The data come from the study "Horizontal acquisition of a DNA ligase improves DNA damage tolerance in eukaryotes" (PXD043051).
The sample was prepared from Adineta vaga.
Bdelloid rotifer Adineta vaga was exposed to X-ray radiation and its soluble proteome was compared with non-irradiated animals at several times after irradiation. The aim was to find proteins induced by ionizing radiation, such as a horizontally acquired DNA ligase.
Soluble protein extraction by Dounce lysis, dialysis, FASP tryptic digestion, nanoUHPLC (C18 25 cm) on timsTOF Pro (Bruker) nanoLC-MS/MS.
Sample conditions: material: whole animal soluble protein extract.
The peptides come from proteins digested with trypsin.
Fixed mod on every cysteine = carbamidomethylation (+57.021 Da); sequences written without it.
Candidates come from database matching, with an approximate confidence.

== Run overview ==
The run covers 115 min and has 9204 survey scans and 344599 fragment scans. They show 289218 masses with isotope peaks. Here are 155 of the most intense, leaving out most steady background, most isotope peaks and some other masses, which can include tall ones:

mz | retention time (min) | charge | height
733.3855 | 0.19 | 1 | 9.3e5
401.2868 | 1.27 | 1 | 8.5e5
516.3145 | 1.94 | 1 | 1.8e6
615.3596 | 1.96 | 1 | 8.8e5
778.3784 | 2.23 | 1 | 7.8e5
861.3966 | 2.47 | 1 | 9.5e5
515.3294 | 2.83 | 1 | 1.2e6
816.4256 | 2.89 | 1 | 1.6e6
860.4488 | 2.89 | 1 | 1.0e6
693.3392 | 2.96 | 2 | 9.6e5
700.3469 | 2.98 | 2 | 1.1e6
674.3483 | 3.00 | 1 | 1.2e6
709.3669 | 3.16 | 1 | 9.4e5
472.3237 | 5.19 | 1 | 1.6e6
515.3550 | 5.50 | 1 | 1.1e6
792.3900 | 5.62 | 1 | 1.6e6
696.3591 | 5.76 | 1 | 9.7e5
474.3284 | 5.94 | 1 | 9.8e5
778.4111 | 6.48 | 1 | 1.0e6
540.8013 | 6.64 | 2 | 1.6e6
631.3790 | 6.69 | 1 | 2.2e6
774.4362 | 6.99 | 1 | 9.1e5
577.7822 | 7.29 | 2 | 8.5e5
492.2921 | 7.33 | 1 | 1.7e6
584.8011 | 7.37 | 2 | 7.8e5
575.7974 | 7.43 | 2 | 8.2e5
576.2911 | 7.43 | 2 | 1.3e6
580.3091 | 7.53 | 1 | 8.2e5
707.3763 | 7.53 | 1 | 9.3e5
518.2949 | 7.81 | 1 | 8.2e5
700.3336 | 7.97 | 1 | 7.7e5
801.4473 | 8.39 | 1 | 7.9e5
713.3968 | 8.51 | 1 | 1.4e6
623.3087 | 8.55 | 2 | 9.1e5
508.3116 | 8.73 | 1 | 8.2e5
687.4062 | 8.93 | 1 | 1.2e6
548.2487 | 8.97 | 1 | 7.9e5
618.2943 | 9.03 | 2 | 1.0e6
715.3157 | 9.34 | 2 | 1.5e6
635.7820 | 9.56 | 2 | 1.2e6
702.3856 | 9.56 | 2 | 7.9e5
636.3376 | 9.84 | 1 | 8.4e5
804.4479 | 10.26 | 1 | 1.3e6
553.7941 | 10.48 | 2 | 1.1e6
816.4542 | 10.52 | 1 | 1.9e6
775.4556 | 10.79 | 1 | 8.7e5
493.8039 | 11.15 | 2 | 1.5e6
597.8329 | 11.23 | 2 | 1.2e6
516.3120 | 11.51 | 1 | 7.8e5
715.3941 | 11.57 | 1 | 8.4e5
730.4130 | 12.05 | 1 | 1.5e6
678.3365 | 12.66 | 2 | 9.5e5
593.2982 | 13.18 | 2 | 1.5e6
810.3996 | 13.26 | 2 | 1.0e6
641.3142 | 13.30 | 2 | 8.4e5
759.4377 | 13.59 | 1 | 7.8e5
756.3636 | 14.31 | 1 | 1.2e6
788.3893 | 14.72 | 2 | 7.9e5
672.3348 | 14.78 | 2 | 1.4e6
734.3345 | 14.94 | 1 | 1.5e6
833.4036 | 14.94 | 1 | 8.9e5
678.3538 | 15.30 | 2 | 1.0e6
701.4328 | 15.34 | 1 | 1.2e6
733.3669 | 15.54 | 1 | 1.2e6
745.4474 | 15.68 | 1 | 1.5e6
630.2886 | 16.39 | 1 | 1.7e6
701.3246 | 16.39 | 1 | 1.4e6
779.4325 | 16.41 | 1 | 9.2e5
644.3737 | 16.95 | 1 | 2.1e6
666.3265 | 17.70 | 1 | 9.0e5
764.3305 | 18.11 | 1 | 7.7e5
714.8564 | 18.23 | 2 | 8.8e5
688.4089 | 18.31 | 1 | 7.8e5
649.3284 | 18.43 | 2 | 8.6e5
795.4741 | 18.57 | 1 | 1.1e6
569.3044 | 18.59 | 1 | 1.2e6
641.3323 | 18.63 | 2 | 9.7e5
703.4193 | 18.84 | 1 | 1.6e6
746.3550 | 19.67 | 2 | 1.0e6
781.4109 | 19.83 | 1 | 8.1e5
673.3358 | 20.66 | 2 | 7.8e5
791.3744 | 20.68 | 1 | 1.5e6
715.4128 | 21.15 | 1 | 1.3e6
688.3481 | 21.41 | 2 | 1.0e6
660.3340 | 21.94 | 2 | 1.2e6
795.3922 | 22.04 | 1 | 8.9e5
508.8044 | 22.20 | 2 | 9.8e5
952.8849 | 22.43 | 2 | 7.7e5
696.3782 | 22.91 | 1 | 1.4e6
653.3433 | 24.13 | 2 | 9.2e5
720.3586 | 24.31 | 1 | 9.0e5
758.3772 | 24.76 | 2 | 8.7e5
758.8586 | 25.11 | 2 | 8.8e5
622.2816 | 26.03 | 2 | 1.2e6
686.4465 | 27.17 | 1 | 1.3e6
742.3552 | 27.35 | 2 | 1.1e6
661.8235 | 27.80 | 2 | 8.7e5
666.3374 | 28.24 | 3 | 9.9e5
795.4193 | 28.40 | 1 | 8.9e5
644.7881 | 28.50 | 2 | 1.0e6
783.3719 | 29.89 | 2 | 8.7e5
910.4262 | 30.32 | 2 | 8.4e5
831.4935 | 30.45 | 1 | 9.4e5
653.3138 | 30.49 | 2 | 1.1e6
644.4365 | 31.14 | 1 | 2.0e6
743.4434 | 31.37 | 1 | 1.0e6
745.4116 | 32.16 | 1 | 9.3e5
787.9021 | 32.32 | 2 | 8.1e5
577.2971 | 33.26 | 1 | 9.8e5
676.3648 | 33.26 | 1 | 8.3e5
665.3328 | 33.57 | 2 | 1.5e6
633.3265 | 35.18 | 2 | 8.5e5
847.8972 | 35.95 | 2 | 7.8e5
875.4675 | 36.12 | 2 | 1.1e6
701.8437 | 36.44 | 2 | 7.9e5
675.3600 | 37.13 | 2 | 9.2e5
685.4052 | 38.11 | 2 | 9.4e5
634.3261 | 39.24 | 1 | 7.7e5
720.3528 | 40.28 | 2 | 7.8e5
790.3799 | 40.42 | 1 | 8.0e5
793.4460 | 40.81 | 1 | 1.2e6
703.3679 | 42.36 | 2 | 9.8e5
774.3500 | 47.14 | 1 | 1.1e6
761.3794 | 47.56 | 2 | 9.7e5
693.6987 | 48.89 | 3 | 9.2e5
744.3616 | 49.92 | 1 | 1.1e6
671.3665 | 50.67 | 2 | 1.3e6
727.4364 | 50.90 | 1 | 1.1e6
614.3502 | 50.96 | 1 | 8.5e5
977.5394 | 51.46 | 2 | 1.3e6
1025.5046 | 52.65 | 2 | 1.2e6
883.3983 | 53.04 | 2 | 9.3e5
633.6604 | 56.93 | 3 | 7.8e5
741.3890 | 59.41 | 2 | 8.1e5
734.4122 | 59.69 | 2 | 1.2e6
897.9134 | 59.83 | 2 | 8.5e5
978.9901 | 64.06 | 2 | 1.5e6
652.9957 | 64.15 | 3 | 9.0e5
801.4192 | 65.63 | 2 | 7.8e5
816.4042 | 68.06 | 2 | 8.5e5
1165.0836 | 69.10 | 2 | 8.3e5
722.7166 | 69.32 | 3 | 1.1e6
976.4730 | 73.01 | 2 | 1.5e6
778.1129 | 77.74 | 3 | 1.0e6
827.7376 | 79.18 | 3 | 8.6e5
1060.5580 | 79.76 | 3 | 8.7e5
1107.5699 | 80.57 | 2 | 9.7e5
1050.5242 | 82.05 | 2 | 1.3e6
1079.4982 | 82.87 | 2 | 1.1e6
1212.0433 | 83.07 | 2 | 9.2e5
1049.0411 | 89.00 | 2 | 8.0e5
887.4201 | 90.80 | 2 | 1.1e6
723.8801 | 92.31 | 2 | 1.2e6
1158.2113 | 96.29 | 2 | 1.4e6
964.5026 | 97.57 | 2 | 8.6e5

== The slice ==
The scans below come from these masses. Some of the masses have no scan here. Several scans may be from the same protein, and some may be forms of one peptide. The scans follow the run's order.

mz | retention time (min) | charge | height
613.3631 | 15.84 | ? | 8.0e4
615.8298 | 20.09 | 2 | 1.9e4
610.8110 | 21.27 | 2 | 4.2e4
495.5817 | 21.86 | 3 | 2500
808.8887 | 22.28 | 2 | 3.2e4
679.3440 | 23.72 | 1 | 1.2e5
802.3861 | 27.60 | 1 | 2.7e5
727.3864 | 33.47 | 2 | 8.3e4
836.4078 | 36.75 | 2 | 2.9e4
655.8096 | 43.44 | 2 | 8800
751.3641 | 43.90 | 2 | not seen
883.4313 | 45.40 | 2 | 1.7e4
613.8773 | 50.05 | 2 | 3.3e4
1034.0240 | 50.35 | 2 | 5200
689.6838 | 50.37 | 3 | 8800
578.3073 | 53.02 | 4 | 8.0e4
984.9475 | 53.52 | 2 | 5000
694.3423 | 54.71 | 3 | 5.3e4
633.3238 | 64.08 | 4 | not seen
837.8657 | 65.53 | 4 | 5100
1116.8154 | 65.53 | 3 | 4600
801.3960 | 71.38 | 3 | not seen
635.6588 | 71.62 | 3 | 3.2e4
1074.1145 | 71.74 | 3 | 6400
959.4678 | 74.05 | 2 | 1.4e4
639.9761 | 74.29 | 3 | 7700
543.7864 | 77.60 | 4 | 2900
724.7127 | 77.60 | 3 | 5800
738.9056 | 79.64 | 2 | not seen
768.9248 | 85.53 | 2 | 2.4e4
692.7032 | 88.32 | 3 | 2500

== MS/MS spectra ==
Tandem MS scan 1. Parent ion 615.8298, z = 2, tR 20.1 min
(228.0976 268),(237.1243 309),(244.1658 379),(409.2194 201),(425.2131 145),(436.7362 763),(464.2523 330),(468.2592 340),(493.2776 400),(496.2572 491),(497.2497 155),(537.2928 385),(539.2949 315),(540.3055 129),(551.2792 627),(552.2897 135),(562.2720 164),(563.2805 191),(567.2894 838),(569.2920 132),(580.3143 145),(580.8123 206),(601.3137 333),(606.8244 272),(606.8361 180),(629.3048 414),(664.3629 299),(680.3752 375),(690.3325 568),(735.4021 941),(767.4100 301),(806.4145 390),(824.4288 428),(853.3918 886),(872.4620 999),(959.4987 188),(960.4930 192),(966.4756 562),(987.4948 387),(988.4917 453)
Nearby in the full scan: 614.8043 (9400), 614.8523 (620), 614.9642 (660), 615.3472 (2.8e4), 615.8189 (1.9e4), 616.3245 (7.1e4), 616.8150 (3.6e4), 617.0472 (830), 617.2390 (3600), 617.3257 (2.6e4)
What it could be: {"ASSIHAISGYPK": "almost certain"}
Peak annotations: b3-H2O (228.0976) | y2 (244.1658) | internal-SIHA (409.2194) | internal-SSIH (425.2131) | y8^2+ (436.7362) | y4 (464.2523) | a5 (468.2592) | y9^2+ (493.2776) | b5 (496.2572) | a6 (539.2949) | y5 (551.2792) | b6 (567.2894) | y11^2+ (580.3143) | y11^2+ M+1 (580.8123) | parent-H2O^2+ (606.8244) | y6 (664.3629) | b7 (680.3752) | y7 (735.4021) | b8 (767.4100) | b9-H2O (806.4145) | b9 (824.4288) | y8 (872.4620) | a10 (959.4987) | b10 (987.4948) | b10 M+1 (988.4917)

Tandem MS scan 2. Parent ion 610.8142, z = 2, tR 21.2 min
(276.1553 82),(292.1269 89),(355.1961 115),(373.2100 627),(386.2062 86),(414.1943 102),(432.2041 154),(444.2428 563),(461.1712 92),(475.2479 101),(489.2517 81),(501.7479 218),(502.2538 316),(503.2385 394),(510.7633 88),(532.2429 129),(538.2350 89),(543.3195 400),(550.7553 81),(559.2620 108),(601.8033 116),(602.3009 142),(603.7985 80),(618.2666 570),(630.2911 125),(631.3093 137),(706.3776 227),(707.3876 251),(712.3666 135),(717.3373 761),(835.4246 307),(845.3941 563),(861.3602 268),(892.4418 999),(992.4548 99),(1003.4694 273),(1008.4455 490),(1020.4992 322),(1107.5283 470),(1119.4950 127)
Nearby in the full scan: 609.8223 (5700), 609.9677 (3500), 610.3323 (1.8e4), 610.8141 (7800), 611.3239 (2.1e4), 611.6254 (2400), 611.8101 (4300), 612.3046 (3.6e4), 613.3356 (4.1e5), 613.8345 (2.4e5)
What it could be: {"LSQGEYVAPEK": "almost certain"}
Peak annotations: y2 (276.1553) | y3-H2O (355.1961) | y3 (373.2100) | b4 (386.2062) | y4 (444.2428) | y9-H2O^2+ (501.7479) | y9^2+ (510.7633) | y5 (543.3195) | parent-H2O^2+ (601.8033) | parent-NH3^2+ (602.3009) | y6 (706.3776) | y7 (835.4246) | y8 (892.4418) | y9-NH3 (1003.4694) | y9 (1020.4992) | y10 (1107.5283)

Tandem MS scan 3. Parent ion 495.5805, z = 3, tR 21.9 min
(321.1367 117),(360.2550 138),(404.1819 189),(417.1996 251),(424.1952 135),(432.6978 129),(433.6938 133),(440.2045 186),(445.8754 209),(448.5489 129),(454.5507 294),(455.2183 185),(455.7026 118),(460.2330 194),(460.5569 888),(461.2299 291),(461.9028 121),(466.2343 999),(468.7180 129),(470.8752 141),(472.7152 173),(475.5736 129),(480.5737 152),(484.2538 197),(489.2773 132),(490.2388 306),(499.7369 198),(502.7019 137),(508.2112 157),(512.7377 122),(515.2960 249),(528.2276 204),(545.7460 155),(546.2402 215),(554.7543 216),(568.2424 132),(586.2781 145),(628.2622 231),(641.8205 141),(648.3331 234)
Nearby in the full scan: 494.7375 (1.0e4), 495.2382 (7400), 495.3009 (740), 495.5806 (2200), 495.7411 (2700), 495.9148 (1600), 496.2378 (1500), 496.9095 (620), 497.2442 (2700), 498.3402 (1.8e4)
What it could be: none found

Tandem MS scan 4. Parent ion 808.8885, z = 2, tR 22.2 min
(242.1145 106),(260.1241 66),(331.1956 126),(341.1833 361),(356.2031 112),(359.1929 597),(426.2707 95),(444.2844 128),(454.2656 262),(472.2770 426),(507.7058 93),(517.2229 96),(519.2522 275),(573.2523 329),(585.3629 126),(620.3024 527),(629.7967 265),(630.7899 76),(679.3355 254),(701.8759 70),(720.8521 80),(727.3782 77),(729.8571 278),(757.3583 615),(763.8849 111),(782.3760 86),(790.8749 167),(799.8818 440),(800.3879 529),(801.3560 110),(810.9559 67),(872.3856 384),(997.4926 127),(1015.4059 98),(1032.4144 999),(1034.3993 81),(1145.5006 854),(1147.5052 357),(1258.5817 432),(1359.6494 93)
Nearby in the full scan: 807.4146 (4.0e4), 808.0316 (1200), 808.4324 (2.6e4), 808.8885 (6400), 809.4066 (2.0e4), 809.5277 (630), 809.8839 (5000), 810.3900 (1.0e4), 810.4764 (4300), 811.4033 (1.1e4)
What it could be: {"GTTVILCDHTNTER": "almost certain"}
Peak annotations: b3-H2O (242.1145) | b3 (260.1241) | a4 (331.1956) | b4-H2O (341.1833) | b4 (359.1929) | a5 (444.2844) | b5-H2O (454.2656) | b5 (472.2770) | y8-H2O^2+ (507.7058) | y4 (519.2522) | y9^2+ (573.2523) | b6 (585.3629) | y5 (620.3024) | y10^2+ (629.7967) | y11^2+ (679.3355) | y12-H2O^2+ (720.8521) | b7-H2O (727.3782) | y12^2+ (729.8571) | y6 (757.3583) | parent-H2O^2+ (799.8818) | parent-H2O^2+ M+1 (800.3879) | y7 (872.3856) | y8 (1032.4144) | y9 (1145.5006) | y10 (1258.5817)

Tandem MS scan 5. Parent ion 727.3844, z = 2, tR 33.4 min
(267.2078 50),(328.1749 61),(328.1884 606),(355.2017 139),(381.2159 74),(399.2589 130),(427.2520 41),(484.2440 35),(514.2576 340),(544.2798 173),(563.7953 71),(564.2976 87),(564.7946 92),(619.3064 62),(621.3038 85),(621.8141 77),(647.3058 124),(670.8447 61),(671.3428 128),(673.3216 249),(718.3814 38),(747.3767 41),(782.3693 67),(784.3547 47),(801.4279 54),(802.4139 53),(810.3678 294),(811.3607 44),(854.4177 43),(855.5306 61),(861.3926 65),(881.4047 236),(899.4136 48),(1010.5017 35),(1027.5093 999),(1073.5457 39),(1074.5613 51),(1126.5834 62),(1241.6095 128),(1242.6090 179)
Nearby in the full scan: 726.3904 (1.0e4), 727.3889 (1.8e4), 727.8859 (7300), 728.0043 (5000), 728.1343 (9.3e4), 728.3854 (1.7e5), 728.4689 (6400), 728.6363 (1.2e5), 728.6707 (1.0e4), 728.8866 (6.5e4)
What it could be: {"LVDVPEKEYYAK": "almost certain"}
Peak annotations: b3 (328.1884) | internal-PEK (355.2017) | y3 (381.2159) | a4 (399.2589) | b4 (427.2520) | internal-PEKE (484.2440) | y8^2+ (514.2576) | y4 (544.2798) | y9^2+ (563.7953) | y9^2+ M+1 (564.2976) | y9^2+ M+2 (564.7946) | y10^2+ (621.3038) | internal-PEKEY (647.3058) | y11^2+ (670.8447) | y5 (673.3216) | parent-H2O^2+ (718.3814) | y6 (801.4279) | internal-PEKEYY (810.3678) | y8-NH3 (1010.5017) | y8 (1027.5093) | b9 (1073.5457) | y9 (1126.5834) | y10 (1241.6095) | y10 M+1 (1242.6090)

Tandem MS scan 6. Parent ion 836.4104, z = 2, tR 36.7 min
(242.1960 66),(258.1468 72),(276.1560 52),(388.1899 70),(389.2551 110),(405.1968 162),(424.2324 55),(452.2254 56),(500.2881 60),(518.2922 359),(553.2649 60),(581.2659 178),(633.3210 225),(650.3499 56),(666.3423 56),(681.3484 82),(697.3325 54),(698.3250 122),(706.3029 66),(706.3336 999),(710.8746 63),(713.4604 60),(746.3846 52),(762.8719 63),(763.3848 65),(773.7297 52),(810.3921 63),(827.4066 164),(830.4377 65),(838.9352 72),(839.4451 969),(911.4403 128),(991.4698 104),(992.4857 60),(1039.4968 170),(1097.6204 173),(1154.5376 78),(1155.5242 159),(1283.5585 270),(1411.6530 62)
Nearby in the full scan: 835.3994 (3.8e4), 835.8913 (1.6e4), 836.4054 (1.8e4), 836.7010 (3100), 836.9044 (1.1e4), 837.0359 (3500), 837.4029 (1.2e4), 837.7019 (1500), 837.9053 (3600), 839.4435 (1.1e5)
What it could be: {"IDQLYQTCFNELK": "more likely than not"}
Peak annotations: b5 (633.3210) | y5 (650.3499) | y6 (810.3921) | parent-H2O^2+ (827.4066) | y7 (911.4403) | y8 (1039.4968) | b10 (1283.5585)

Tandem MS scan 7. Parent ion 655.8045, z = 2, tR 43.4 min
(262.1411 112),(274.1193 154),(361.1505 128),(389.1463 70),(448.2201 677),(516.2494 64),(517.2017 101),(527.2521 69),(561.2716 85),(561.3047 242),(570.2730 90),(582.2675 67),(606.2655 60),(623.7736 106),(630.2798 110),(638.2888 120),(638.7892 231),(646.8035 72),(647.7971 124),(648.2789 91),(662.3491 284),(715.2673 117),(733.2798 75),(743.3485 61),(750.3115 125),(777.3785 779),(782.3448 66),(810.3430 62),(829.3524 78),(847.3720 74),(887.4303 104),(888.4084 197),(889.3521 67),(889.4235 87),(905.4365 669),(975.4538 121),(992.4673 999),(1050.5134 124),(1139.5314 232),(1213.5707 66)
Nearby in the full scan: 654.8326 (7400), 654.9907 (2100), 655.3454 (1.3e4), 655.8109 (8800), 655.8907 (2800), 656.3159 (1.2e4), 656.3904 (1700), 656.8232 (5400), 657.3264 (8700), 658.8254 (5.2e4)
What it could be: {"GNFSQDTLWDK": "almost certain"}
Peak annotations: y2 (262.1411) | b4-NH3 (389.1463) | y3 (448.2201) | internal-DTLW (516.2494) | b5-NH3 (517.2017) | y9-H2O^2+ (561.2716) | y4 (561.3047) | y9^2+ (570.2730) | parent-H2O^2+ (646.8035) | y5 (662.3491) | b7-NH3 (733.2798) | b7 (750.3115) | y6 (777.3785) | y7-H2O (887.4303) | y7-NH3 (888.4084) | y7 (905.4365) | y8-NH3 (975.4538) | y8 (992.4673) | y9 (1139.5314)

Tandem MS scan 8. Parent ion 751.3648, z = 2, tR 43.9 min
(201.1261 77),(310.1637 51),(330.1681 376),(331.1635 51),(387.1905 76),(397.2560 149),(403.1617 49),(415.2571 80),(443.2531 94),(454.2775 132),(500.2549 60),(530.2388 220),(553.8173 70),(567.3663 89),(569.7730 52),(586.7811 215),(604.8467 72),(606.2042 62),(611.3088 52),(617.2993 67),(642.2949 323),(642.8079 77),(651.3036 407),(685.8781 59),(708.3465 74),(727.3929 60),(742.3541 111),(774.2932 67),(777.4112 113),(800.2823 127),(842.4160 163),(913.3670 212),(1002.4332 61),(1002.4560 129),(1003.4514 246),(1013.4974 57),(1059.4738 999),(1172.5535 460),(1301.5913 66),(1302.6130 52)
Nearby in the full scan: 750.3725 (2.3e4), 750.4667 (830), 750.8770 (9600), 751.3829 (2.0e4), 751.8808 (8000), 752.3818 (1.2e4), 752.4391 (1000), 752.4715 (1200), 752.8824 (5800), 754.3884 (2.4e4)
What it could be: {"SLELGCDCLGHIK": "almost certain"}
Peak annotations: b2 (201.1261) | b3 (330.1681) | y3 (397.2560) | a4 (415.2571) | b4 (443.2531) | y4 (454.2775) | y9^2+ (530.2388) | y5 (567.3663) | y10^2+ (586.7811) | b6-H2O (642.2949) | y11^2+ (651.3036) | y6 (727.3929) | parent-H2O^2+ (742.3541) | y7 (842.4160) | y8 (1002.4560) | y9 (1059.4738) | y10 (1172.5535) | y11 (1301.5913)

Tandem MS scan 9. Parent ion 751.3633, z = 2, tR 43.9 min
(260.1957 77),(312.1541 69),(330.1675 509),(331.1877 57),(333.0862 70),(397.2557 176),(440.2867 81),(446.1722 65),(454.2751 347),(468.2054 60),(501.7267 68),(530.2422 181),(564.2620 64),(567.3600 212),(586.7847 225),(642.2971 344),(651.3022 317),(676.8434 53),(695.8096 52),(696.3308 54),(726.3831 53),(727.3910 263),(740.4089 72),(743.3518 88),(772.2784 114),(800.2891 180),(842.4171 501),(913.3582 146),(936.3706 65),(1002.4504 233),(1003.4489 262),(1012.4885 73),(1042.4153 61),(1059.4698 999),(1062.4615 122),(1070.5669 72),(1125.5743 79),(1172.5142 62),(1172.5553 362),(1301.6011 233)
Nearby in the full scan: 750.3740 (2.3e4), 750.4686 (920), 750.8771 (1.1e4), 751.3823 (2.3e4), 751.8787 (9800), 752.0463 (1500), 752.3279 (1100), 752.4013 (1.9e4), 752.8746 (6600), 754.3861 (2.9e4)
The same precursor as scan 8 and at about the same time. Recurring here: that scan's y7, y8, y9, y9^2+, y10, y10^2+, y11 and y11^2+.
What it could be: {"SLELGCDCLGHIK": "almost certain"}
Peak annotations: y2 (260.1957) | b3-H2O (312.1541) | b3 (330.1675) | internal-GCD (333.0862) | y3 (397.2557) | internal-LGCD (446.1722) | y4 (454.2751) | internal-CLGH (468.2054) | y8^2+ (501.7267) | y9^2+ (530.2422) | y5 (567.3600) | y10^2+ (586.7847) | b6-H2O (642.2971) | y11^2+ (651.3022) | y6 (727.3910) | y7 (842.4171) | y8 (1002.4504) | y8 M+1 (1003.4489) | y9 (1059.4698) | y10 (1172.5553) | y11 (1301.6011)

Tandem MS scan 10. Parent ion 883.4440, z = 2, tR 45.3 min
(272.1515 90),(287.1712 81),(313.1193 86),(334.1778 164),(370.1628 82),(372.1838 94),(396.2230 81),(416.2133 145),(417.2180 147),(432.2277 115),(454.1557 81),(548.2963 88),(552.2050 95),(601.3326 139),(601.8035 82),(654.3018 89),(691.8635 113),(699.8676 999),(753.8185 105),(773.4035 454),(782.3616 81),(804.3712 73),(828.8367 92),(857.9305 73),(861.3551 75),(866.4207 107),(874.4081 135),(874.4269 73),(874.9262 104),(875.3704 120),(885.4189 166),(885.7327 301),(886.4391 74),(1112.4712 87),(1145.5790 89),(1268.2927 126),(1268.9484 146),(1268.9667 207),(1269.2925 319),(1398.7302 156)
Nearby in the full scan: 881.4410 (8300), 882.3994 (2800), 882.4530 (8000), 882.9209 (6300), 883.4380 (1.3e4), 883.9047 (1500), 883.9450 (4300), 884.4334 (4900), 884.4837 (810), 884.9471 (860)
What it could be: {"GYFPVGNELTSGKPDGK": "highly likely"}
Peak annotations: y4 (416.2133) | y6 (601.3326) | y12^2+ (601.8035) | y14^2+ (699.8676) | y15^2+ (773.4035) | parent-H2O^2+ (874.4269) | parent-NH3^2+ (874.9262) | y11 (1145.5790) | y14 (1398.7302)

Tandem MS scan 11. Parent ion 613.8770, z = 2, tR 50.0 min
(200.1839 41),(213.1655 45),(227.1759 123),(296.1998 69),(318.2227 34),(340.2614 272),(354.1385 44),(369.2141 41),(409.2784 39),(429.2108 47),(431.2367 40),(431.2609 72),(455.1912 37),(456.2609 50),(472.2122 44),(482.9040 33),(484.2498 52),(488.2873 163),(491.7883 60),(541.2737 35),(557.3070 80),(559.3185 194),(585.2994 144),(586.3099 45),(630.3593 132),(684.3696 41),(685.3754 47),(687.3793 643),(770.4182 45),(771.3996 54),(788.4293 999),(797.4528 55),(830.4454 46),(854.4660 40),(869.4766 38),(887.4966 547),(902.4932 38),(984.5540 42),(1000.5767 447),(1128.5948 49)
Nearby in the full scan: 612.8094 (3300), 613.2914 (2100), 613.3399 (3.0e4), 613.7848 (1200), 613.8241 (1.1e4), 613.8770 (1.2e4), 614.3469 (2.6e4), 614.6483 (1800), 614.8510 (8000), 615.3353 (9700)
What it could be: {"LILVTGAAGNIGK": "almost certain"}
Peak annotations: b2 (227.1759) | b3 (340.2614) | y4 (431.2609) | y5 (488.2873) | y11-H2O^2+ (491.7883) | y6 (559.3185) | y7 (630.3593) | y8 (687.3793) | y9-H2O (770.4182) | y9-NH3 (771.3996) | y9 (788.4293) | y10-H2O (869.4766) | y10 (887.4966) | y11 (1000.5767)

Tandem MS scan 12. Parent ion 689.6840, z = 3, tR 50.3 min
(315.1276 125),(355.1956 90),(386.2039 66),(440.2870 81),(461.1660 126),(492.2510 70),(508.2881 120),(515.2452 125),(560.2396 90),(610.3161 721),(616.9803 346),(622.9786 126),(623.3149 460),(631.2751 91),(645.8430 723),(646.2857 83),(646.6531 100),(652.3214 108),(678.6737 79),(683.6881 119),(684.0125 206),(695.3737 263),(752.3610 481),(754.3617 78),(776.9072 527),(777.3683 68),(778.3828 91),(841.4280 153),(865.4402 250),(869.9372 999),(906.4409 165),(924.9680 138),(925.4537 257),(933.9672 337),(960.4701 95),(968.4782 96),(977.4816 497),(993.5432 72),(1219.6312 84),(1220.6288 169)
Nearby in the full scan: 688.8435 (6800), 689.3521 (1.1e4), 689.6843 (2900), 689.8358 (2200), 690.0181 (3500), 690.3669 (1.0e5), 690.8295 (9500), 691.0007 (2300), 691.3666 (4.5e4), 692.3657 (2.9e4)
Against scan 2, this peptide measures about 846.42 Da heavier. Recurring here: scan 2's b4. Shifted by that mass, divided by the ion's charge: scan 2's y3 to 1219.6312 (y10 here), y9^2+ to 933.9672 (y16^2+ here).
What it could be: {"LSQGEYVAPEKIEDVYAR": "almost certain"}
Peak annotations: internal-QGE (315.1276) | internal-PEK (355.1956) | b4 (386.2039) | y4 (508.2881) | b5 (515.2452) | y10^2+ (610.3161) | y16^3+ (622.9786) | y5 (623.3149) | y11^2+ (645.8430) | parent-H2O^3+ (683.6881) | parent-NH3^3+ (684.0125) | y12^2+ (695.3737) | y6 (752.3610) | y13^2+ (776.9072) | b7 (777.3683) | y14^2+ (841.4280) | y7 (865.4402) | y15^2+ (869.9372) | y16-H2O^2+ (924.9680) | y16-NH3^2+ (925.4537) | y16^2+ (933.9672) | y17-H2O^2+ (968.4782) | y17^2+ (977.4816) | y8 (993.5432) | y10 (1219.6312)

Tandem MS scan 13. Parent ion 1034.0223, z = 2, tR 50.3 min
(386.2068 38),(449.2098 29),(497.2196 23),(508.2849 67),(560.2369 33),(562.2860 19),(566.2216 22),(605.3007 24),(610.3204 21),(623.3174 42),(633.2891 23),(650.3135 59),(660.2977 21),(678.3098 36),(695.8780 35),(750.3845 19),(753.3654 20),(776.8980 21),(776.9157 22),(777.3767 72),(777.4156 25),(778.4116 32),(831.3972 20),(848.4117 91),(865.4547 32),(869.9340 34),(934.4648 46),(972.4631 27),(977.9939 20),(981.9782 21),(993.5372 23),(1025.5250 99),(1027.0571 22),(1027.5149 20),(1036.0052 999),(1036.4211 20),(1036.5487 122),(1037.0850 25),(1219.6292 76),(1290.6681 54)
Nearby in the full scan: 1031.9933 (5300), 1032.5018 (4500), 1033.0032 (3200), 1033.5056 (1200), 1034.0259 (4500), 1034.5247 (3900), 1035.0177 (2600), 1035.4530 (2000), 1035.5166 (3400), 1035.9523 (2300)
The same neutral mass as scan 12, in a different charge state and at about the same time. Recurring here: scan 12's b7, y4, y5, y8, y10, y10^2+, y13^2+ and y15^2+.
What it could be: {"LSQGEYVAPEKIEDVYAR": "almost certain"}
Peak annotations: b4 (386.2068) | y4 (508.2849) | y5-H2O (605.3007) | y10^2+ (610.3204) | y5 (623.3174) | a6 (650.3135) | b6-H2O (660.2977) | b6 (678.3098) | y13^2+ (776.8980) | b7 (777.3767) | b8-NH3 (831.3972) | b8 (848.4117) | y15^2+ (869.9340) | y8 (993.5372) | y10 (1219.6292) | y11 (1290.6681)

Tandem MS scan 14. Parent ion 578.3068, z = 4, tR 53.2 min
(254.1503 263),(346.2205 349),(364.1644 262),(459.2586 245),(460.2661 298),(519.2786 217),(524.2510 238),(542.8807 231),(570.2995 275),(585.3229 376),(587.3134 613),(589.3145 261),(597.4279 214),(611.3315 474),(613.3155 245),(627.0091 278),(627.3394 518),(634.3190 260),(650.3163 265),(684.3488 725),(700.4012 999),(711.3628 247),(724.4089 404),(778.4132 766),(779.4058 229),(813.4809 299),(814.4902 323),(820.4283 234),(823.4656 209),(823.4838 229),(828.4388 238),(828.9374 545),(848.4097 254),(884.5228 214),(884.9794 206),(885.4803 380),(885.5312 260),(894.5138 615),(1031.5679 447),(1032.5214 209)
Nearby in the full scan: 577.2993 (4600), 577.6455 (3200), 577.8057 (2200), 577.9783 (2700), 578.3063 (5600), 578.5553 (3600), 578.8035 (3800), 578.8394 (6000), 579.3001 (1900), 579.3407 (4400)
What it could be: {"NADIQLTGELSHHAVLDAIHR": "highly likely"}
Peak annotations: b5-H2O (524.2510) | y5 (611.3315) | y6 (724.4089) | y7 (823.4838) | y15^2+ (828.4388) | y16^2+ (884.9794) | y16^2+ M+1 (885.4803) | y8 (894.5138) | y9 (1031.5679)
Further peaks fit a co-eluting peptide: TIHNFAYAILQNPTK, charge 3, m/z 577.65; its peaks: y4 (459.2586) | y5 (587.3134) | b5 (613.3155) | b6 (684.3488) | y6 (700.4012) | y7 (813.4809) | y8 (884.5228)

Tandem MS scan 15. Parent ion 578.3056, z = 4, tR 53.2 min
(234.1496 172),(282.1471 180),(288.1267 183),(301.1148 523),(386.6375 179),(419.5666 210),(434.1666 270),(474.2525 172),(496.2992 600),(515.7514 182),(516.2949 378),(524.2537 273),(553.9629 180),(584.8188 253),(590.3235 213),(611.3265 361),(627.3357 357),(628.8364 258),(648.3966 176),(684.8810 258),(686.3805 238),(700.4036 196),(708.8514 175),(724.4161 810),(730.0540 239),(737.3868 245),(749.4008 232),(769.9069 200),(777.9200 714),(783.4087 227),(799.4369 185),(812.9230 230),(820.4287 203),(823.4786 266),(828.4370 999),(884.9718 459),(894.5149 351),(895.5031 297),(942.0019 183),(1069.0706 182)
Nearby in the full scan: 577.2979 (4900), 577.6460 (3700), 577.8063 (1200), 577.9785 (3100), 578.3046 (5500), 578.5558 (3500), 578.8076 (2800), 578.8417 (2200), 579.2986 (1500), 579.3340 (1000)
Same precursor as scan 14 and at about the same time. The peaks in common include that scan's y5, y6, y7, y8, y15^2+ and y16^2+.
What it could be: {"NADIQLTGELSHHAVLDAIHR": "almost certain"}
Peak annotations: b3 (301.1148) | y4 (496.2992) | y9^2+ (516.2949) | b5-H2O (524.2537) | y10^2+ (584.8188) | y16^3+ (590.3235) | y5 (611.3265) | y12^2+ (684.8810) | b13^2+ (708.8514) | y6 (724.4161) | y13^2+ (749.4008) | y14^2+ (777.9200) | y7 (823.4786) | y15^2+ (828.4370) | y16^2+ (884.9718) | y8 (894.5149)

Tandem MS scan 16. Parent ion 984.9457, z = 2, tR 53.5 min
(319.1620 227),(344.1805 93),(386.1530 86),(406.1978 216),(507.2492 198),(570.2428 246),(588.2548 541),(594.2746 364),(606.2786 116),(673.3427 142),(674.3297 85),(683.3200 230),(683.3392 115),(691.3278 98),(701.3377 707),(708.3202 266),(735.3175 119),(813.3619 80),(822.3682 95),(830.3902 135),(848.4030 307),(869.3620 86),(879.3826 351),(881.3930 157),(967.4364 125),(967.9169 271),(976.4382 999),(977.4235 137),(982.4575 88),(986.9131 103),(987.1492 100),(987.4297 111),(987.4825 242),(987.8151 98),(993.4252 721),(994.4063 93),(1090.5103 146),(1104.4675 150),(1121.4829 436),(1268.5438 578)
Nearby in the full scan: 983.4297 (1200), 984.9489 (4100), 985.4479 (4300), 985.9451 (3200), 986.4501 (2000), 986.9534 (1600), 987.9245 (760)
What it could be: unidentified

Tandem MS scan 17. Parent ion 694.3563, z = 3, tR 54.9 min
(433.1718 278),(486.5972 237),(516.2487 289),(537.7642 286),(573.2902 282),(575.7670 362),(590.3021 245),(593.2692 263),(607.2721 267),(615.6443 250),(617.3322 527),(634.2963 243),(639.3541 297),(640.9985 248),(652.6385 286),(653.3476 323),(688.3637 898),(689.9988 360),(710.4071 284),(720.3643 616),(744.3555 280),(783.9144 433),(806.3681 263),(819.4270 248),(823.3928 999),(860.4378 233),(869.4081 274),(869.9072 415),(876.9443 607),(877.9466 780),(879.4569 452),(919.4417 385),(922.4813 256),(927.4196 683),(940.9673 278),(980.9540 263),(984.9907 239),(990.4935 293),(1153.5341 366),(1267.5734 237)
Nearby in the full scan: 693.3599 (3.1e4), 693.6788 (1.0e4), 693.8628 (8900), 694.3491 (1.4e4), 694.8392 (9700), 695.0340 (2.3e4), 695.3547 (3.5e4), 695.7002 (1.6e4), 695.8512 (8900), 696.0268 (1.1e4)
What it could be: {"LSQGEYVAPEKIEDIYAR": "highly likely"}
Peak annotations: y10^2+ (617.3322) | parent-H2O^3+ (688.3637) | y13^2+ (783.9144) | y15^2+ (876.9443) | y7 (879.4569) | y16^2+ (940.9673)

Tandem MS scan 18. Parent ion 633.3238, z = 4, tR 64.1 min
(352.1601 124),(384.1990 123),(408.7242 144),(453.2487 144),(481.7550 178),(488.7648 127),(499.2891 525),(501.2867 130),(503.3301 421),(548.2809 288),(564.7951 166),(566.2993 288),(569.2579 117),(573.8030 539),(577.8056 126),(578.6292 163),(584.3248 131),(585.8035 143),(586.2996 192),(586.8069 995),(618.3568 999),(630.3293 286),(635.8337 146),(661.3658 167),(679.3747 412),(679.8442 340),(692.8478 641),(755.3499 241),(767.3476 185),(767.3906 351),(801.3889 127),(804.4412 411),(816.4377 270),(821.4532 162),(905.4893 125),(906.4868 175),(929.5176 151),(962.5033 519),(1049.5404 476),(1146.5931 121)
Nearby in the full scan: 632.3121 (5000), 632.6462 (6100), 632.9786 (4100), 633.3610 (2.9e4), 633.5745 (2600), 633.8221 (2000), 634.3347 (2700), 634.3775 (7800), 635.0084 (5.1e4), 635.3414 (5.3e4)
What it could be: {"DVHTIIHLAGDPDPSGTWDS(fo)LKK": "about even", "DVHTIIHLAGDPDPSGTWDSLK(fo)K": "less likely"}
Peak annotations (top candidate): b3 (352.1601) | b7^2+ (408.7242) | y7^2+ (453.2487) | y8^2+ (481.7550) | y4 (503.3301) | b5-H2O (548.2809) | y10-H2O^2+ (564.7951) | b5 (566.2993) | y10^2+ (573.8030) | b11-H2O^2+ (577.8056) | b11^2+ (586.8069) | y5 (618.3568) | b6-H2O (661.3658) | b6 (679.3747) | y12^2+ (679.8442) | b13^2+ (692.8478) | y15^2+ (801.3889) | y6 (804.4412) | b7 (816.4377) | y7 (905.4893) | b8 (929.5176) | y8 (962.5033) | y9 (1049.5404) | y10 (1146.5931)

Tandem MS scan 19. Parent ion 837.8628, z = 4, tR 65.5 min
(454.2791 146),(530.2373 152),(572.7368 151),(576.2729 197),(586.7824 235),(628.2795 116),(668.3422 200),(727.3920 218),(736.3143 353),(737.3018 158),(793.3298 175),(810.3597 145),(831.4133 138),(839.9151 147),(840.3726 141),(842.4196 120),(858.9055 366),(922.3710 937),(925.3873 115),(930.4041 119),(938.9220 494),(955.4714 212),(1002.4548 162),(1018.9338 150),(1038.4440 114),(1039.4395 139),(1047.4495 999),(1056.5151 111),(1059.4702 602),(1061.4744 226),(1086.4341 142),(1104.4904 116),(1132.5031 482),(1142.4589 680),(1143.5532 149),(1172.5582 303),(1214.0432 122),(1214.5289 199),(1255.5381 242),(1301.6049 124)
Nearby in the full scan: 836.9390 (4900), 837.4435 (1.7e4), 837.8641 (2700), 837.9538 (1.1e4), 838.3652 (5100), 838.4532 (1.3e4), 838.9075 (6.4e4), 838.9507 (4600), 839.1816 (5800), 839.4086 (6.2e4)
Compared with scan 8, this peptide measures about 1846.71 Da heavier. Shared peaks include that scan's y6, y7, y8, y9, y9^2+, y10, y10^2+ and y11.
What it could be: {"KNAFDCGEYGIGCCTNSLELGCDCLGHIK": "almost certain"}
Peak annotations: y4 (454.2791) | y9^2+ (530.2373) | b5 (576.2729) | y10^2+ (586.7824) | b11^2+ (628.2795) | y6 (727.3920) | b6 (736.3143) | b7 (793.3298) | y7 (842.4196) | y15^2+ (858.9055) | b8 (922.3710) | y16-NH3^2+ (930.4041) | y16^2+ (938.9220) | y8 (1002.4548) | y17^2+ (1018.9338) | y18-H2O^2+ (1038.4440) | y18^2+ (1047.4495) | y9 (1059.4702) | y20^2+ (1132.5031) | b10 (1142.4589) | y10 (1172.5582) | y21^2+ (1214.0432) | b11 (1255.5381) | y11 (1301.6049)

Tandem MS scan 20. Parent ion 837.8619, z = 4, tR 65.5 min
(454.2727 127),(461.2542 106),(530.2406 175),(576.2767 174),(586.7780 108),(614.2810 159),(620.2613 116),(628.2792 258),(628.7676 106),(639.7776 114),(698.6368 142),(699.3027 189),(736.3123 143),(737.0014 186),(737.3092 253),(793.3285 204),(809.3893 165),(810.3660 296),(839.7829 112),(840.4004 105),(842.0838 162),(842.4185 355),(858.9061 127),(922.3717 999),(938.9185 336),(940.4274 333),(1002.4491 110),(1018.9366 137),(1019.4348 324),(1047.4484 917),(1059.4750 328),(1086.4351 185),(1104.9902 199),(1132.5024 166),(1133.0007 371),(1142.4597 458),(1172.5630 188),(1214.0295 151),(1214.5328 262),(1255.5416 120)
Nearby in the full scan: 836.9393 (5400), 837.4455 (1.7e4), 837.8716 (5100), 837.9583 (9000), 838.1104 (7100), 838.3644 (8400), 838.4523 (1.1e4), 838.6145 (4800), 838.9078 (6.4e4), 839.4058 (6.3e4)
The same precursor as scan 19 and at about the same time. The peaks in common include that scan's y10, y10^2+, y15^2+, y16^2+, y17^2+, y18^2+, y20^2+ and y21^2+.
What it could be: {"KNAFDCGEYGIGCCTNSLELGCDCLGHIK": "almost certain"}
Peak annotations: y4 (454.2727) | b4 (461.2542) | y9^2+ (530.2406) | b5 (576.2767) | y10^2+ (586.7780) | b11^2+ (628.2792) | y18^3+ (698.6368) | b6 (736.3123) | b7 (793.3285) | y7 (842.4185) | y15^2+ (858.9061) | b8 (922.3717) | y16^2+ (938.9185) | y8 (1002.4491) | y17^2+ (1018.9366) | y17^2+ M+1 (1019.4348) | y18^2+ (1047.4484) | y9 (1059.4750) | y20^2+ (1132.5024) | y20^2+ M+1 (1133.0007) | b10 (1142.4597) | y10 (1172.5630) | y21^2+ (1214.0295) | y21^2+ M+1 (1214.5328) | b11 (1255.5416)

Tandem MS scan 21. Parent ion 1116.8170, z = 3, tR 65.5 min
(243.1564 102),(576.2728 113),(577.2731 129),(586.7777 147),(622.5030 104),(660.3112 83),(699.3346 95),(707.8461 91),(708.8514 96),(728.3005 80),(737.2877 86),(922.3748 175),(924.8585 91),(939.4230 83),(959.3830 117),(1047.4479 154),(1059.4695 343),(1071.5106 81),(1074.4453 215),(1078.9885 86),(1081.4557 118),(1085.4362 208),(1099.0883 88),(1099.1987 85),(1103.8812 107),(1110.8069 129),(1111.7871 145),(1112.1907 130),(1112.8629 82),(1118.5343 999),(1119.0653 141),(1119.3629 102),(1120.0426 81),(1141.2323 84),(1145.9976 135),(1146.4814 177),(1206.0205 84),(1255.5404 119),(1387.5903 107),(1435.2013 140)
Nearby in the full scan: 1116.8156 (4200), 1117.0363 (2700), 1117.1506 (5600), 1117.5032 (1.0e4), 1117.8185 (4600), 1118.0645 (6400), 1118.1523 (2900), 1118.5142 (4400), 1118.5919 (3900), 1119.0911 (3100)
The same neutral mass as scan 19, in a different charge state and at about the same time. The peaks in common include that scan's b5, b8, b11, y9, y10^2+ and y18^2+.
What it could be: {"KNAFDCGEYGIGCCTNSLELGCDCLGHIK": "highly likely"}
Peak annotations: b5 (576.2728) | y10^2+ (586.7777) | y12-NH3^2+ (699.3346) | y12^2+ (707.8461) | b8 (922.3748) | y18^2+ (1047.4479) | y9 (1059.4695) | b9 (1085.4362) | parent-H2O^3+ (1110.8069) | b11 (1255.5404)

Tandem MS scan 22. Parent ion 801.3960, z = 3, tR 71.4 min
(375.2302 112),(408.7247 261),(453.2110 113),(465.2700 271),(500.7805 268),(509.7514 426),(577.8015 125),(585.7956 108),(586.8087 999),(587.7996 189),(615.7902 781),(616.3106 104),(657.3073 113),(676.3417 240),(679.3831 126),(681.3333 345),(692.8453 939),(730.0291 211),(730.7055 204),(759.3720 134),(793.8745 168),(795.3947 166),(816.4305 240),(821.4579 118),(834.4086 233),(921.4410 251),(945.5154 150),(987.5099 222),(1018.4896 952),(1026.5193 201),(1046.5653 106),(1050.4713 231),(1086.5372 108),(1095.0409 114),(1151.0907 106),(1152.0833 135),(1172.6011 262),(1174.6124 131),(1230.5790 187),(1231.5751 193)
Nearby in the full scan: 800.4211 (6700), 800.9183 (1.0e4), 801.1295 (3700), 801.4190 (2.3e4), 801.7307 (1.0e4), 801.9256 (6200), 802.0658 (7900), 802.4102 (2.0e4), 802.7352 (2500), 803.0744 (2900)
What it could be: {"DVHTIIHLAGDPDPSGTWDS(fo)LK": "highly likely"}
Peak annotations: y3 (375.2302) | b7^2+ (408.7247) | b4 (453.2110) | b8^2+ (465.2700) | b9^2+ (500.7805) | y9^2+ (509.7514) | b11-H2O^2+ (577.8015) | b11^2+ (586.8087) | y11^2+ (615.7902) | y5 (676.3417) | b6 (679.3831) | b13^2+ (692.8453) | y20^3+ (730.0291) | y6-H2O (759.3720) | y15^2+ (793.8745) | parent-H2O^3+ (795.3947) | b7 (816.4305) | y7 (834.4086) | y8 (921.4410) | y9 (1018.4896) | b11 (1172.6011) | y11 (1230.5790) | y11 M+1 (1231.5751)

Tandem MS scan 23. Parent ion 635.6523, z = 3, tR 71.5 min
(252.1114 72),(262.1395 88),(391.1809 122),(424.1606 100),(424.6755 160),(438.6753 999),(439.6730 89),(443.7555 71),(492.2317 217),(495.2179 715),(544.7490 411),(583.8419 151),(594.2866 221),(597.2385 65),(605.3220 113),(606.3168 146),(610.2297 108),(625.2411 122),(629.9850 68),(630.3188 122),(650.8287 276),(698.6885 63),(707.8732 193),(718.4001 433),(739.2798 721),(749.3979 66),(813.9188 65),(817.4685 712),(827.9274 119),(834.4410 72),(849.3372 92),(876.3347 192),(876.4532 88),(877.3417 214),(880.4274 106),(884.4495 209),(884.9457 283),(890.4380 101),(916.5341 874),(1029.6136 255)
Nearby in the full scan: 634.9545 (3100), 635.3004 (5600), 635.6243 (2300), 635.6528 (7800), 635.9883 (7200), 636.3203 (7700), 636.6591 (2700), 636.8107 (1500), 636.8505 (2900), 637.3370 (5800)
What it could be: {"EGRKNCVDEVISEELK": "about even"}
Peak annotations: b9^2+ (544.7490) | b10^2+ (594.2866) | y5 (605.3220) | parent-NH3^3+ (629.9850) | parent-NH3^3+ M+1 (630.3188) | b11^2+ (650.8287) | y6 (718.4001) | y7 (817.4685)

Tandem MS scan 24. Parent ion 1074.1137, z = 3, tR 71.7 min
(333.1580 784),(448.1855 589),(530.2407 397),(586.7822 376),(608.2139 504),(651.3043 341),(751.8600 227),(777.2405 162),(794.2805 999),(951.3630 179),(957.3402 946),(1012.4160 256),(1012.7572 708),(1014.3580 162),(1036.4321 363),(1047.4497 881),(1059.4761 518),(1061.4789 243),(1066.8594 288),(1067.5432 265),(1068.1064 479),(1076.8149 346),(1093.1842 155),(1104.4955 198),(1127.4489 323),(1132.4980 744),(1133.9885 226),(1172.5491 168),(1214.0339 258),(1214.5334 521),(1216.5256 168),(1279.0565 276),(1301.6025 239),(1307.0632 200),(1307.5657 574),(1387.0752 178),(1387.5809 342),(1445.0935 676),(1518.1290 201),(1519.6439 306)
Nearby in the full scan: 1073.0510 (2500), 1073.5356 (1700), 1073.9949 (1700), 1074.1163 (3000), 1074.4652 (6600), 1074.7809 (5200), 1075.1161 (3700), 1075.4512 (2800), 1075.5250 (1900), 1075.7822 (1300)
Relative to scan 20, the neutral mass is about 128.10 Da lighter. Shared peaks include that scan's y9, y9^2+, y10, y10^2+, y18^2+, y20^2+ and y21^2+. Moved by the same mass: that scan's b4 to 333.1580 (b3 here), b5 to 448.1855 (b4 here), b6 to 608.2139 (b5 here), b8 to 794.2805 (b7 here), b10 to 1014.3580 (b9 here).
What it could be: {"NAFDCGEYGIGCCTNSLELGCDCLGHIK": "highly likely"}
Peak annotations: b3 (333.1580) | b4 (448.1855) | y9^2+ (530.2407) | y10^2+ (586.7822) | b5 (608.2139) | y11^2+ (651.3043) | b7 (794.2805) | b8 (957.3402) | y26^3+ (1012.4160) | y26^3+ M+1 (1012.7572) | b9 (1014.3580) | y18^2+ (1047.4497) | y9 (1059.4761) | parent-H2O^3+ (1068.1064) | b10 (1127.4489) | y20^2+ (1132.4980) | y10 (1172.5491) | y21^2+ (1214.0339) | y21^2+ M+1 (1214.5334) | y11 (1301.6025) | y23^2+ (1307.0632) | y23^2+ M+1 (1307.5657) | y24^2+ (1387.0752) | y24^2+ M+1 (1387.5809) | y26^2+ (1518.1290)

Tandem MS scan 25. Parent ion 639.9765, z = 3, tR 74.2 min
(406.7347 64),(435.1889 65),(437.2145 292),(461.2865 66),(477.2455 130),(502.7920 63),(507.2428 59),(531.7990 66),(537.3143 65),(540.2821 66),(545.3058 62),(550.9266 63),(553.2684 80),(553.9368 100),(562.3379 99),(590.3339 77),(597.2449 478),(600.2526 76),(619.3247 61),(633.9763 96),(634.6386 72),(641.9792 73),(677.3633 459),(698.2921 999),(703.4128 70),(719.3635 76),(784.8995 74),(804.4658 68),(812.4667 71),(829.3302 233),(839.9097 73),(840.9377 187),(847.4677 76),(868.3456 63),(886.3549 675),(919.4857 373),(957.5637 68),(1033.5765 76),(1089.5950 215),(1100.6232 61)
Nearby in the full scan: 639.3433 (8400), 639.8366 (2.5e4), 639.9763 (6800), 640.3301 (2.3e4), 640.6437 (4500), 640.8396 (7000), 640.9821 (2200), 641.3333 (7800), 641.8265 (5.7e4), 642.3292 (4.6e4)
What it could be: {"LEPHLLTDLGMTCFDR": "more likely than not"}
Peak annotations: y3 (437.2145) | internal-PHLL (461.2865) | b4 (477.2455) | b10^2+ (545.3058) | a5 (562.3379) | b5 (590.3339) | y4 (597.2449) | parent-H2O^3+ (633.9763) | internal-PHLLTD (677.3633) | y5 (698.2921) | b6 (703.4128) | b7 (804.4658) | y6 (829.3302) | y7-H2O (868.3456) | y7 (886.3549) | b8 (919.4857) | b10 (1089.5950)

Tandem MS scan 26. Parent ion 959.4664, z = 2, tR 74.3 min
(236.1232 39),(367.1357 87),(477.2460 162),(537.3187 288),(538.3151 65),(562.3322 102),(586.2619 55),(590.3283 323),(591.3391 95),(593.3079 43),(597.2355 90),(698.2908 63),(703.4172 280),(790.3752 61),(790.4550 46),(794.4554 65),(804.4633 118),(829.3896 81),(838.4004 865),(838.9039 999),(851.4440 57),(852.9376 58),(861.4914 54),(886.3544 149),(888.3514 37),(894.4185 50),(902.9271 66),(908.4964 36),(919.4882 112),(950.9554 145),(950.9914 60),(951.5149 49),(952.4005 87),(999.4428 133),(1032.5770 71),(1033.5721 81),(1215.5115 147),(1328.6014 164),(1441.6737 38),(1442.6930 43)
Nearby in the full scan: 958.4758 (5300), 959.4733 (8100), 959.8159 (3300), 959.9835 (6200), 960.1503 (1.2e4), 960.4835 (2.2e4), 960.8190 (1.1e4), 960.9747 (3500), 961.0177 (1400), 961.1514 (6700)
What it could be: {"LEPHLLTDLGMTCFDR": "more likely than not"}
Peak annotations: b4 (477.2460) | a5 (562.3322) | b5 (590.3283) | y4 (597.2355) | y5 (698.2908) | b6 (703.4172) | b7 (804.4633) | y14-H2O^2+ (829.3896) | y14^2+ (838.4004) | y14^2+ M+1 (838.9039) | y7 (886.3544) | y15-NH3^2+ (894.4185) | y15^2+ (902.9271) | b8 (919.4882) | parent-NH3^2+ (950.9554) | y8 (999.4428) | b9 (1032.5770) | b9 M+1 (1033.5721) | y10 (1215.5115) | y11 (1328.6014) | y12 (1441.6737)

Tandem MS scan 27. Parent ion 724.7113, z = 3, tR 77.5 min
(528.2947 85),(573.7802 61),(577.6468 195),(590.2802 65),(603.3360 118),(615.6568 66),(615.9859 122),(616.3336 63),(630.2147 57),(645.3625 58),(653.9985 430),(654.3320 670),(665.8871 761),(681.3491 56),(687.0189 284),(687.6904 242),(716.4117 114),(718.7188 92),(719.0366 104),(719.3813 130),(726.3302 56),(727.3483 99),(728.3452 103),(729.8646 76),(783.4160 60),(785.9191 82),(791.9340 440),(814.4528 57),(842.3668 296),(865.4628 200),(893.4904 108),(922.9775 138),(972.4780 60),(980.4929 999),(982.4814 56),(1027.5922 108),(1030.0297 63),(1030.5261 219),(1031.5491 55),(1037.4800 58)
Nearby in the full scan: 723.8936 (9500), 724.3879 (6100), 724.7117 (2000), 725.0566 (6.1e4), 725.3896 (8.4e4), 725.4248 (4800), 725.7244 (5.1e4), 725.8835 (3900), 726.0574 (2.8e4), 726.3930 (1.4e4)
What it could be: {"LVDDFHDFRPTILTMVPR": "almost certain"}
Peak annotations: b5 (590.2802) | y5 (603.3360) | y15^3+ (615.6568) | y15^3+ M+1 (615.9859) | y16^3+ (653.9985) | y16^3+ M+1 (654.3320) | y11^2+ (665.8871) | y17^3+ (687.0189) | y6 (716.4117) | parent-H2O^3+ (718.7188) | parent-NH3^3+ (719.0366) | b6 (727.3483) | y13-NH3^2+ (783.4160) | y13^2+ (791.9340) | b7 (842.3668) | y14^2+ (865.4628) | y15^2+ (922.9775) | y16^2+ (980.4929) | y9 (1027.5922) | y17^2+ (1030.0297)

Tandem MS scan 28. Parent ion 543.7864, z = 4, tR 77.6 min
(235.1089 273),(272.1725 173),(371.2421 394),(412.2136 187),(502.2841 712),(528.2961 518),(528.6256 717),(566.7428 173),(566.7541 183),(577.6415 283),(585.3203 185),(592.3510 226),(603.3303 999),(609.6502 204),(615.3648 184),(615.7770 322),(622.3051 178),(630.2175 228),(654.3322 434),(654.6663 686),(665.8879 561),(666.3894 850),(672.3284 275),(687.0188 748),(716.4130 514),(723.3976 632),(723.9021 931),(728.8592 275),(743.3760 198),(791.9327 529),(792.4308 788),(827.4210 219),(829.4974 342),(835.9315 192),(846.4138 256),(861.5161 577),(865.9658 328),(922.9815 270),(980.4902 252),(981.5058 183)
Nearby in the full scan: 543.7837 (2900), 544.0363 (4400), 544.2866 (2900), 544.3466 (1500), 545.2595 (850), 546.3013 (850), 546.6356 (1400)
The same neutral mass as scan 27, at another charge and at about the same time. Shared peaks include scan 27's y5, y6, y11^2+, y13^2+, y15^2+, y16^2+ and y17^3+.
What it could be: {"LVDDFHDFRPTILTMVPR": "almost certain"}
Peak annotations: y2 (272.1725) | y3 (371.2421) | y4 (502.2841) | y13^3+ (528.2961) | y13^3+ M+1 (528.6256) | y5-H2O (585.3203) | y10^2+ (592.3510) | y5 (603.3303) | y11^2+ (665.8879) | y11^2+ M+1 (666.3894) | b11^2+ (672.3284) | y17^3+ (687.0188) | y6 (716.4130) | y12^2+ (723.3976) | y12^2+ M+1 (723.9021) | b12^2+ (728.8592) | y13^2+ (791.9327) | y13^2+ M+1 (792.4308) | b14-NH3^2+ (827.4210) | y7 (829.4974) | b14^2+ (835.9315) | y15^2+ (922.9815) | y16^2+ (980.4902)

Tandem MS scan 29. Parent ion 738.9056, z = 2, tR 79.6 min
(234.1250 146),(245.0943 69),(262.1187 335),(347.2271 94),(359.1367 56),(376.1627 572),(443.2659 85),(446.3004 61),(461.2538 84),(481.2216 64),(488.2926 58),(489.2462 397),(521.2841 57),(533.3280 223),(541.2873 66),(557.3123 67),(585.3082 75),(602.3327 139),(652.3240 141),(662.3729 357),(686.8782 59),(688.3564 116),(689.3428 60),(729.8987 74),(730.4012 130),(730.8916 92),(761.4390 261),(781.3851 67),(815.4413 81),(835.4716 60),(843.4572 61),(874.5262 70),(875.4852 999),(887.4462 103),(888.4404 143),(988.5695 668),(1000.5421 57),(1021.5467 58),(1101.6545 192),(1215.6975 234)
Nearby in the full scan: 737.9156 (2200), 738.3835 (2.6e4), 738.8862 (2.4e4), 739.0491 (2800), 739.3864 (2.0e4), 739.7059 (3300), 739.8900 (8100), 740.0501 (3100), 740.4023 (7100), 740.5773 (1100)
What it could be: {"NFNLINVESVLSK": "more likely than not"}
Peak annotations: a2 (234.1250) | b2-NH3 (245.0943) | b2 (262.1187) | y3 (347.2271) | b3-NH3 (359.1367) | b3 (376.1627) | y4 (446.3004) | a4 (461.2538) | b4 (489.2462) | y5 (533.3280) | b5-NH3 (585.3082) | b5 (602.3327) | y6 (662.3729) | parent-H2O^2+ (729.8987) | parent-NH3^2+ (730.4012) | y7 (761.4390) | b7 (815.4413) | y8 (875.4852) | y9 (988.5695) | y10 (1101.6545) | y11 (1215.6975)

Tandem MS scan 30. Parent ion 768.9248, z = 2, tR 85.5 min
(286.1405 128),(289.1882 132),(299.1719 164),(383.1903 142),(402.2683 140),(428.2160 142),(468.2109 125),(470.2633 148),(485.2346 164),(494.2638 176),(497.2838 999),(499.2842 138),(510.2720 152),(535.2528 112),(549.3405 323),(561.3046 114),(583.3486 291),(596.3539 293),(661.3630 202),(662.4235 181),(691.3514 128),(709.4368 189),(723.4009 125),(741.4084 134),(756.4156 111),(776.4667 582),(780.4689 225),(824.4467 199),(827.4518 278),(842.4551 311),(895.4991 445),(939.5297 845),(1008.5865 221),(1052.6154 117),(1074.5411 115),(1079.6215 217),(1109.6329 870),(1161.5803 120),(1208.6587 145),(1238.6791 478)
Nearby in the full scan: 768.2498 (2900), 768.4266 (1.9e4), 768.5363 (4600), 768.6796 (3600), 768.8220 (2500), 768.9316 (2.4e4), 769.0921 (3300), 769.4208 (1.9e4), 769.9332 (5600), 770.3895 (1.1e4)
What it could be: {"ANIEGLYNIFLAAK": "almost certain"}
Peak annotations: y3 (289.1882) | b3 (299.1719) | y4 (402.2683) | b4 (428.2160) | b5-NH3 (468.2109) | y8^2+ (470.2633) | b5 (485.2346) | y5 (549.3405) | y6 (662.4235) | y7 (776.4667) | y8 (939.5297) | y9 (1052.6154) | y10 (1109.6329) | y11 (1238.6791)

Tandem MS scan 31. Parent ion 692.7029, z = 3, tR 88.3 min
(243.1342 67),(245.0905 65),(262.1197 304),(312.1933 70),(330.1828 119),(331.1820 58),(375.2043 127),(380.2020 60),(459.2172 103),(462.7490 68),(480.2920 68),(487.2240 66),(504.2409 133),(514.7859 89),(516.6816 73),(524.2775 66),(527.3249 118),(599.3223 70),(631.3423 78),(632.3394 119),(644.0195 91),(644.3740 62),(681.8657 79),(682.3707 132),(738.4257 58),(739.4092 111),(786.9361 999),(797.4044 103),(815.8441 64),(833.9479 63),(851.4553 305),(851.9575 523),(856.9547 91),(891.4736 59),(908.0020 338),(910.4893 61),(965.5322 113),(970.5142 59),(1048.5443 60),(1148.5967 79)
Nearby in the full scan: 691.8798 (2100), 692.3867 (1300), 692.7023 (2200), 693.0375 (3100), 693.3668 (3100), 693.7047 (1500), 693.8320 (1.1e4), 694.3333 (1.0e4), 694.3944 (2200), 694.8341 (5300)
What it could be: not identified

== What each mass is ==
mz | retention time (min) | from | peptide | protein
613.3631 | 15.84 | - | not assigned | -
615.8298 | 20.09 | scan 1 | ASSIHAISGYPK | NAD-dependent epimerase/dehydratase domain-containing protein (A0A814E4G7)
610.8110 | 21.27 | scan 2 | LSQGEYVAPEK | long-chain-fatty-acid--CoA ligase (A0A813XSM9)
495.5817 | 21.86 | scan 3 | not assigned | -
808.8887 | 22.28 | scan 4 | GTTVILCDHTNTER | NIF3-like protein 1 (A0A814LI17)
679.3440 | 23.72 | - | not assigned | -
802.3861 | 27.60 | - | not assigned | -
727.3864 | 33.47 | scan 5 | LVDVPEKEYYAK | long-chain-fatty-acid--CoA ligase (A0A813XSM9)
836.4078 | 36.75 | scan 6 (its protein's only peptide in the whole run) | IDQLYQTCFNELK (uncertain) | K Homology domain-containing protein (A0A814H2H2), if the peptide is right (rests on one peptide)
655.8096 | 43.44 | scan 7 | GNFSQDTLWDK | long-chain-fatty-acid--CoA ligase (A0A813XSM9)
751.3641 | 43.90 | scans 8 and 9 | SLELGCDCLGHIK | Amine oxidase (A0A814VSD4)
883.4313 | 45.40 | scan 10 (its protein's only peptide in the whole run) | GYFPVGNELTSGKPDGK | Fe2OG dioxygenase domain-containing protein (A0A814I9T9) (rests on one peptide)
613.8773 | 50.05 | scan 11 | LILVTGAAGNIGK | NAD-dependent epimerase/dehydratase domain-containing protein (A0A814E4G7)
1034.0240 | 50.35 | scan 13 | LSQGEYVAPEKIEDVYAR | long-chain-fatty-acid--CoA ligase (A0A813XSM9)
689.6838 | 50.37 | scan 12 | LSQGEYVAPEKIEDVYAR | long-chain-fatty-acid--CoA ligase (A0A813XSM9)
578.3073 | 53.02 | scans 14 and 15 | NADIQLTGELSHHAVLDAIHR | NIF3-like protein 1 (A0A814LI17)
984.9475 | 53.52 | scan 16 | not assigned | -
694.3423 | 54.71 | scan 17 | LSQGEYVAPEKIEDIYAR | a variant or close relative of long-chain-fatty-acid--CoA ligase (A0A813XSM9)
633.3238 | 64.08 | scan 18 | DVHTIIHLAGDPDPSGTWDS(fo)LKK (site uncertain) | NAD-dependent epimerase/dehydratase domain-containing protein (A0A814E4G7)
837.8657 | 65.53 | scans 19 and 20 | KNAFDCGEYGIGCCTNSLELGCDCLGHIK | Amine oxidase (A0A814VSD4)
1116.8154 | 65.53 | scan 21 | KNAFDCGEYGIGCCTNSLELGCDCLGHIK | Amine oxidase (A0A814VSD4)
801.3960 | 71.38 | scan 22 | DVHTIIHLAGDPDPSGTWDS(fo)LK | NAD-dependent epimerase/dehydratase domain-containing protein (A0A814E4G7)
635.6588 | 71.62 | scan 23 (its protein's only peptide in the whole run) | EGRKNCVDEVISEELK (uncertain) | a variant or close relative of glutathione transferase (A0A819ZNR7), if the peptide is right (rests on one peptide)
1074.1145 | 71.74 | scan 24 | NAFDCGEYGIGCCTNSLELGCDCLGHIK | Amine oxidase (A0A814VSD4)
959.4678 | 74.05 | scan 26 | LEPHLLTDLGMTCFDR (uncertain) | -
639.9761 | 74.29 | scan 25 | LEPHLLTDLGMTCFDR (uncertain) | -
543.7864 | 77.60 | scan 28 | LVDDFHDFRPTILTMVPR | a variant or close relative of long-chain-fatty-acid--CoA ligase (A0A813XSM9)
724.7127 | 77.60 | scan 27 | LVDDFHDFRPTILTMVPR | a variant or close relative of long-chain-fatty-acid--CoA ligase (A0A813XSM9)
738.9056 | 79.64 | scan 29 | NFNLINVESVLSK (uncertain) | -
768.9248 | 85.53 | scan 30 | ANIEGLYNIFLAAK | NAD-dependent epimerase/dehydratase domain-containing protein (A0A814E4G7)
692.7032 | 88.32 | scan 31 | not assigned | -

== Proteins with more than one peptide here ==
- Scans 1, 11, 18, 22 and 30: 5 peptides of NAD-dependent epimerase/dehydratase domain-containing protein (EDS130_LOCUS12942, A0A814E4G7, Adineta ricciae). These scans cover residues 9-21, 73-109 and 119-130 of its 287 residues.
- Scans 2, 5, 7, 12, 13, 17, 27 and 28: 6 peptides of long-chain-fatty-acid--CoA ligase (EDS130_LOCUS8202, A0A813XSM9, Adineta ricciae) or of its close relatives.
- Scans 4, 14 and 15: 2 peptides of NIF3-like protein 1 (EDS130_LOCUS18159, A0A814LI17, Adineta ricciae). These scans cover residues 1426-1460 of its 1494 residues.
- Scans 8, 9, 19, 20, 21 and 24: 3 peptides of Amine oxidase (EDS130_LOCUS22142, A0A814VSD4, Adineta ricciae). These scans cover residues 297-325 of its 644 residues.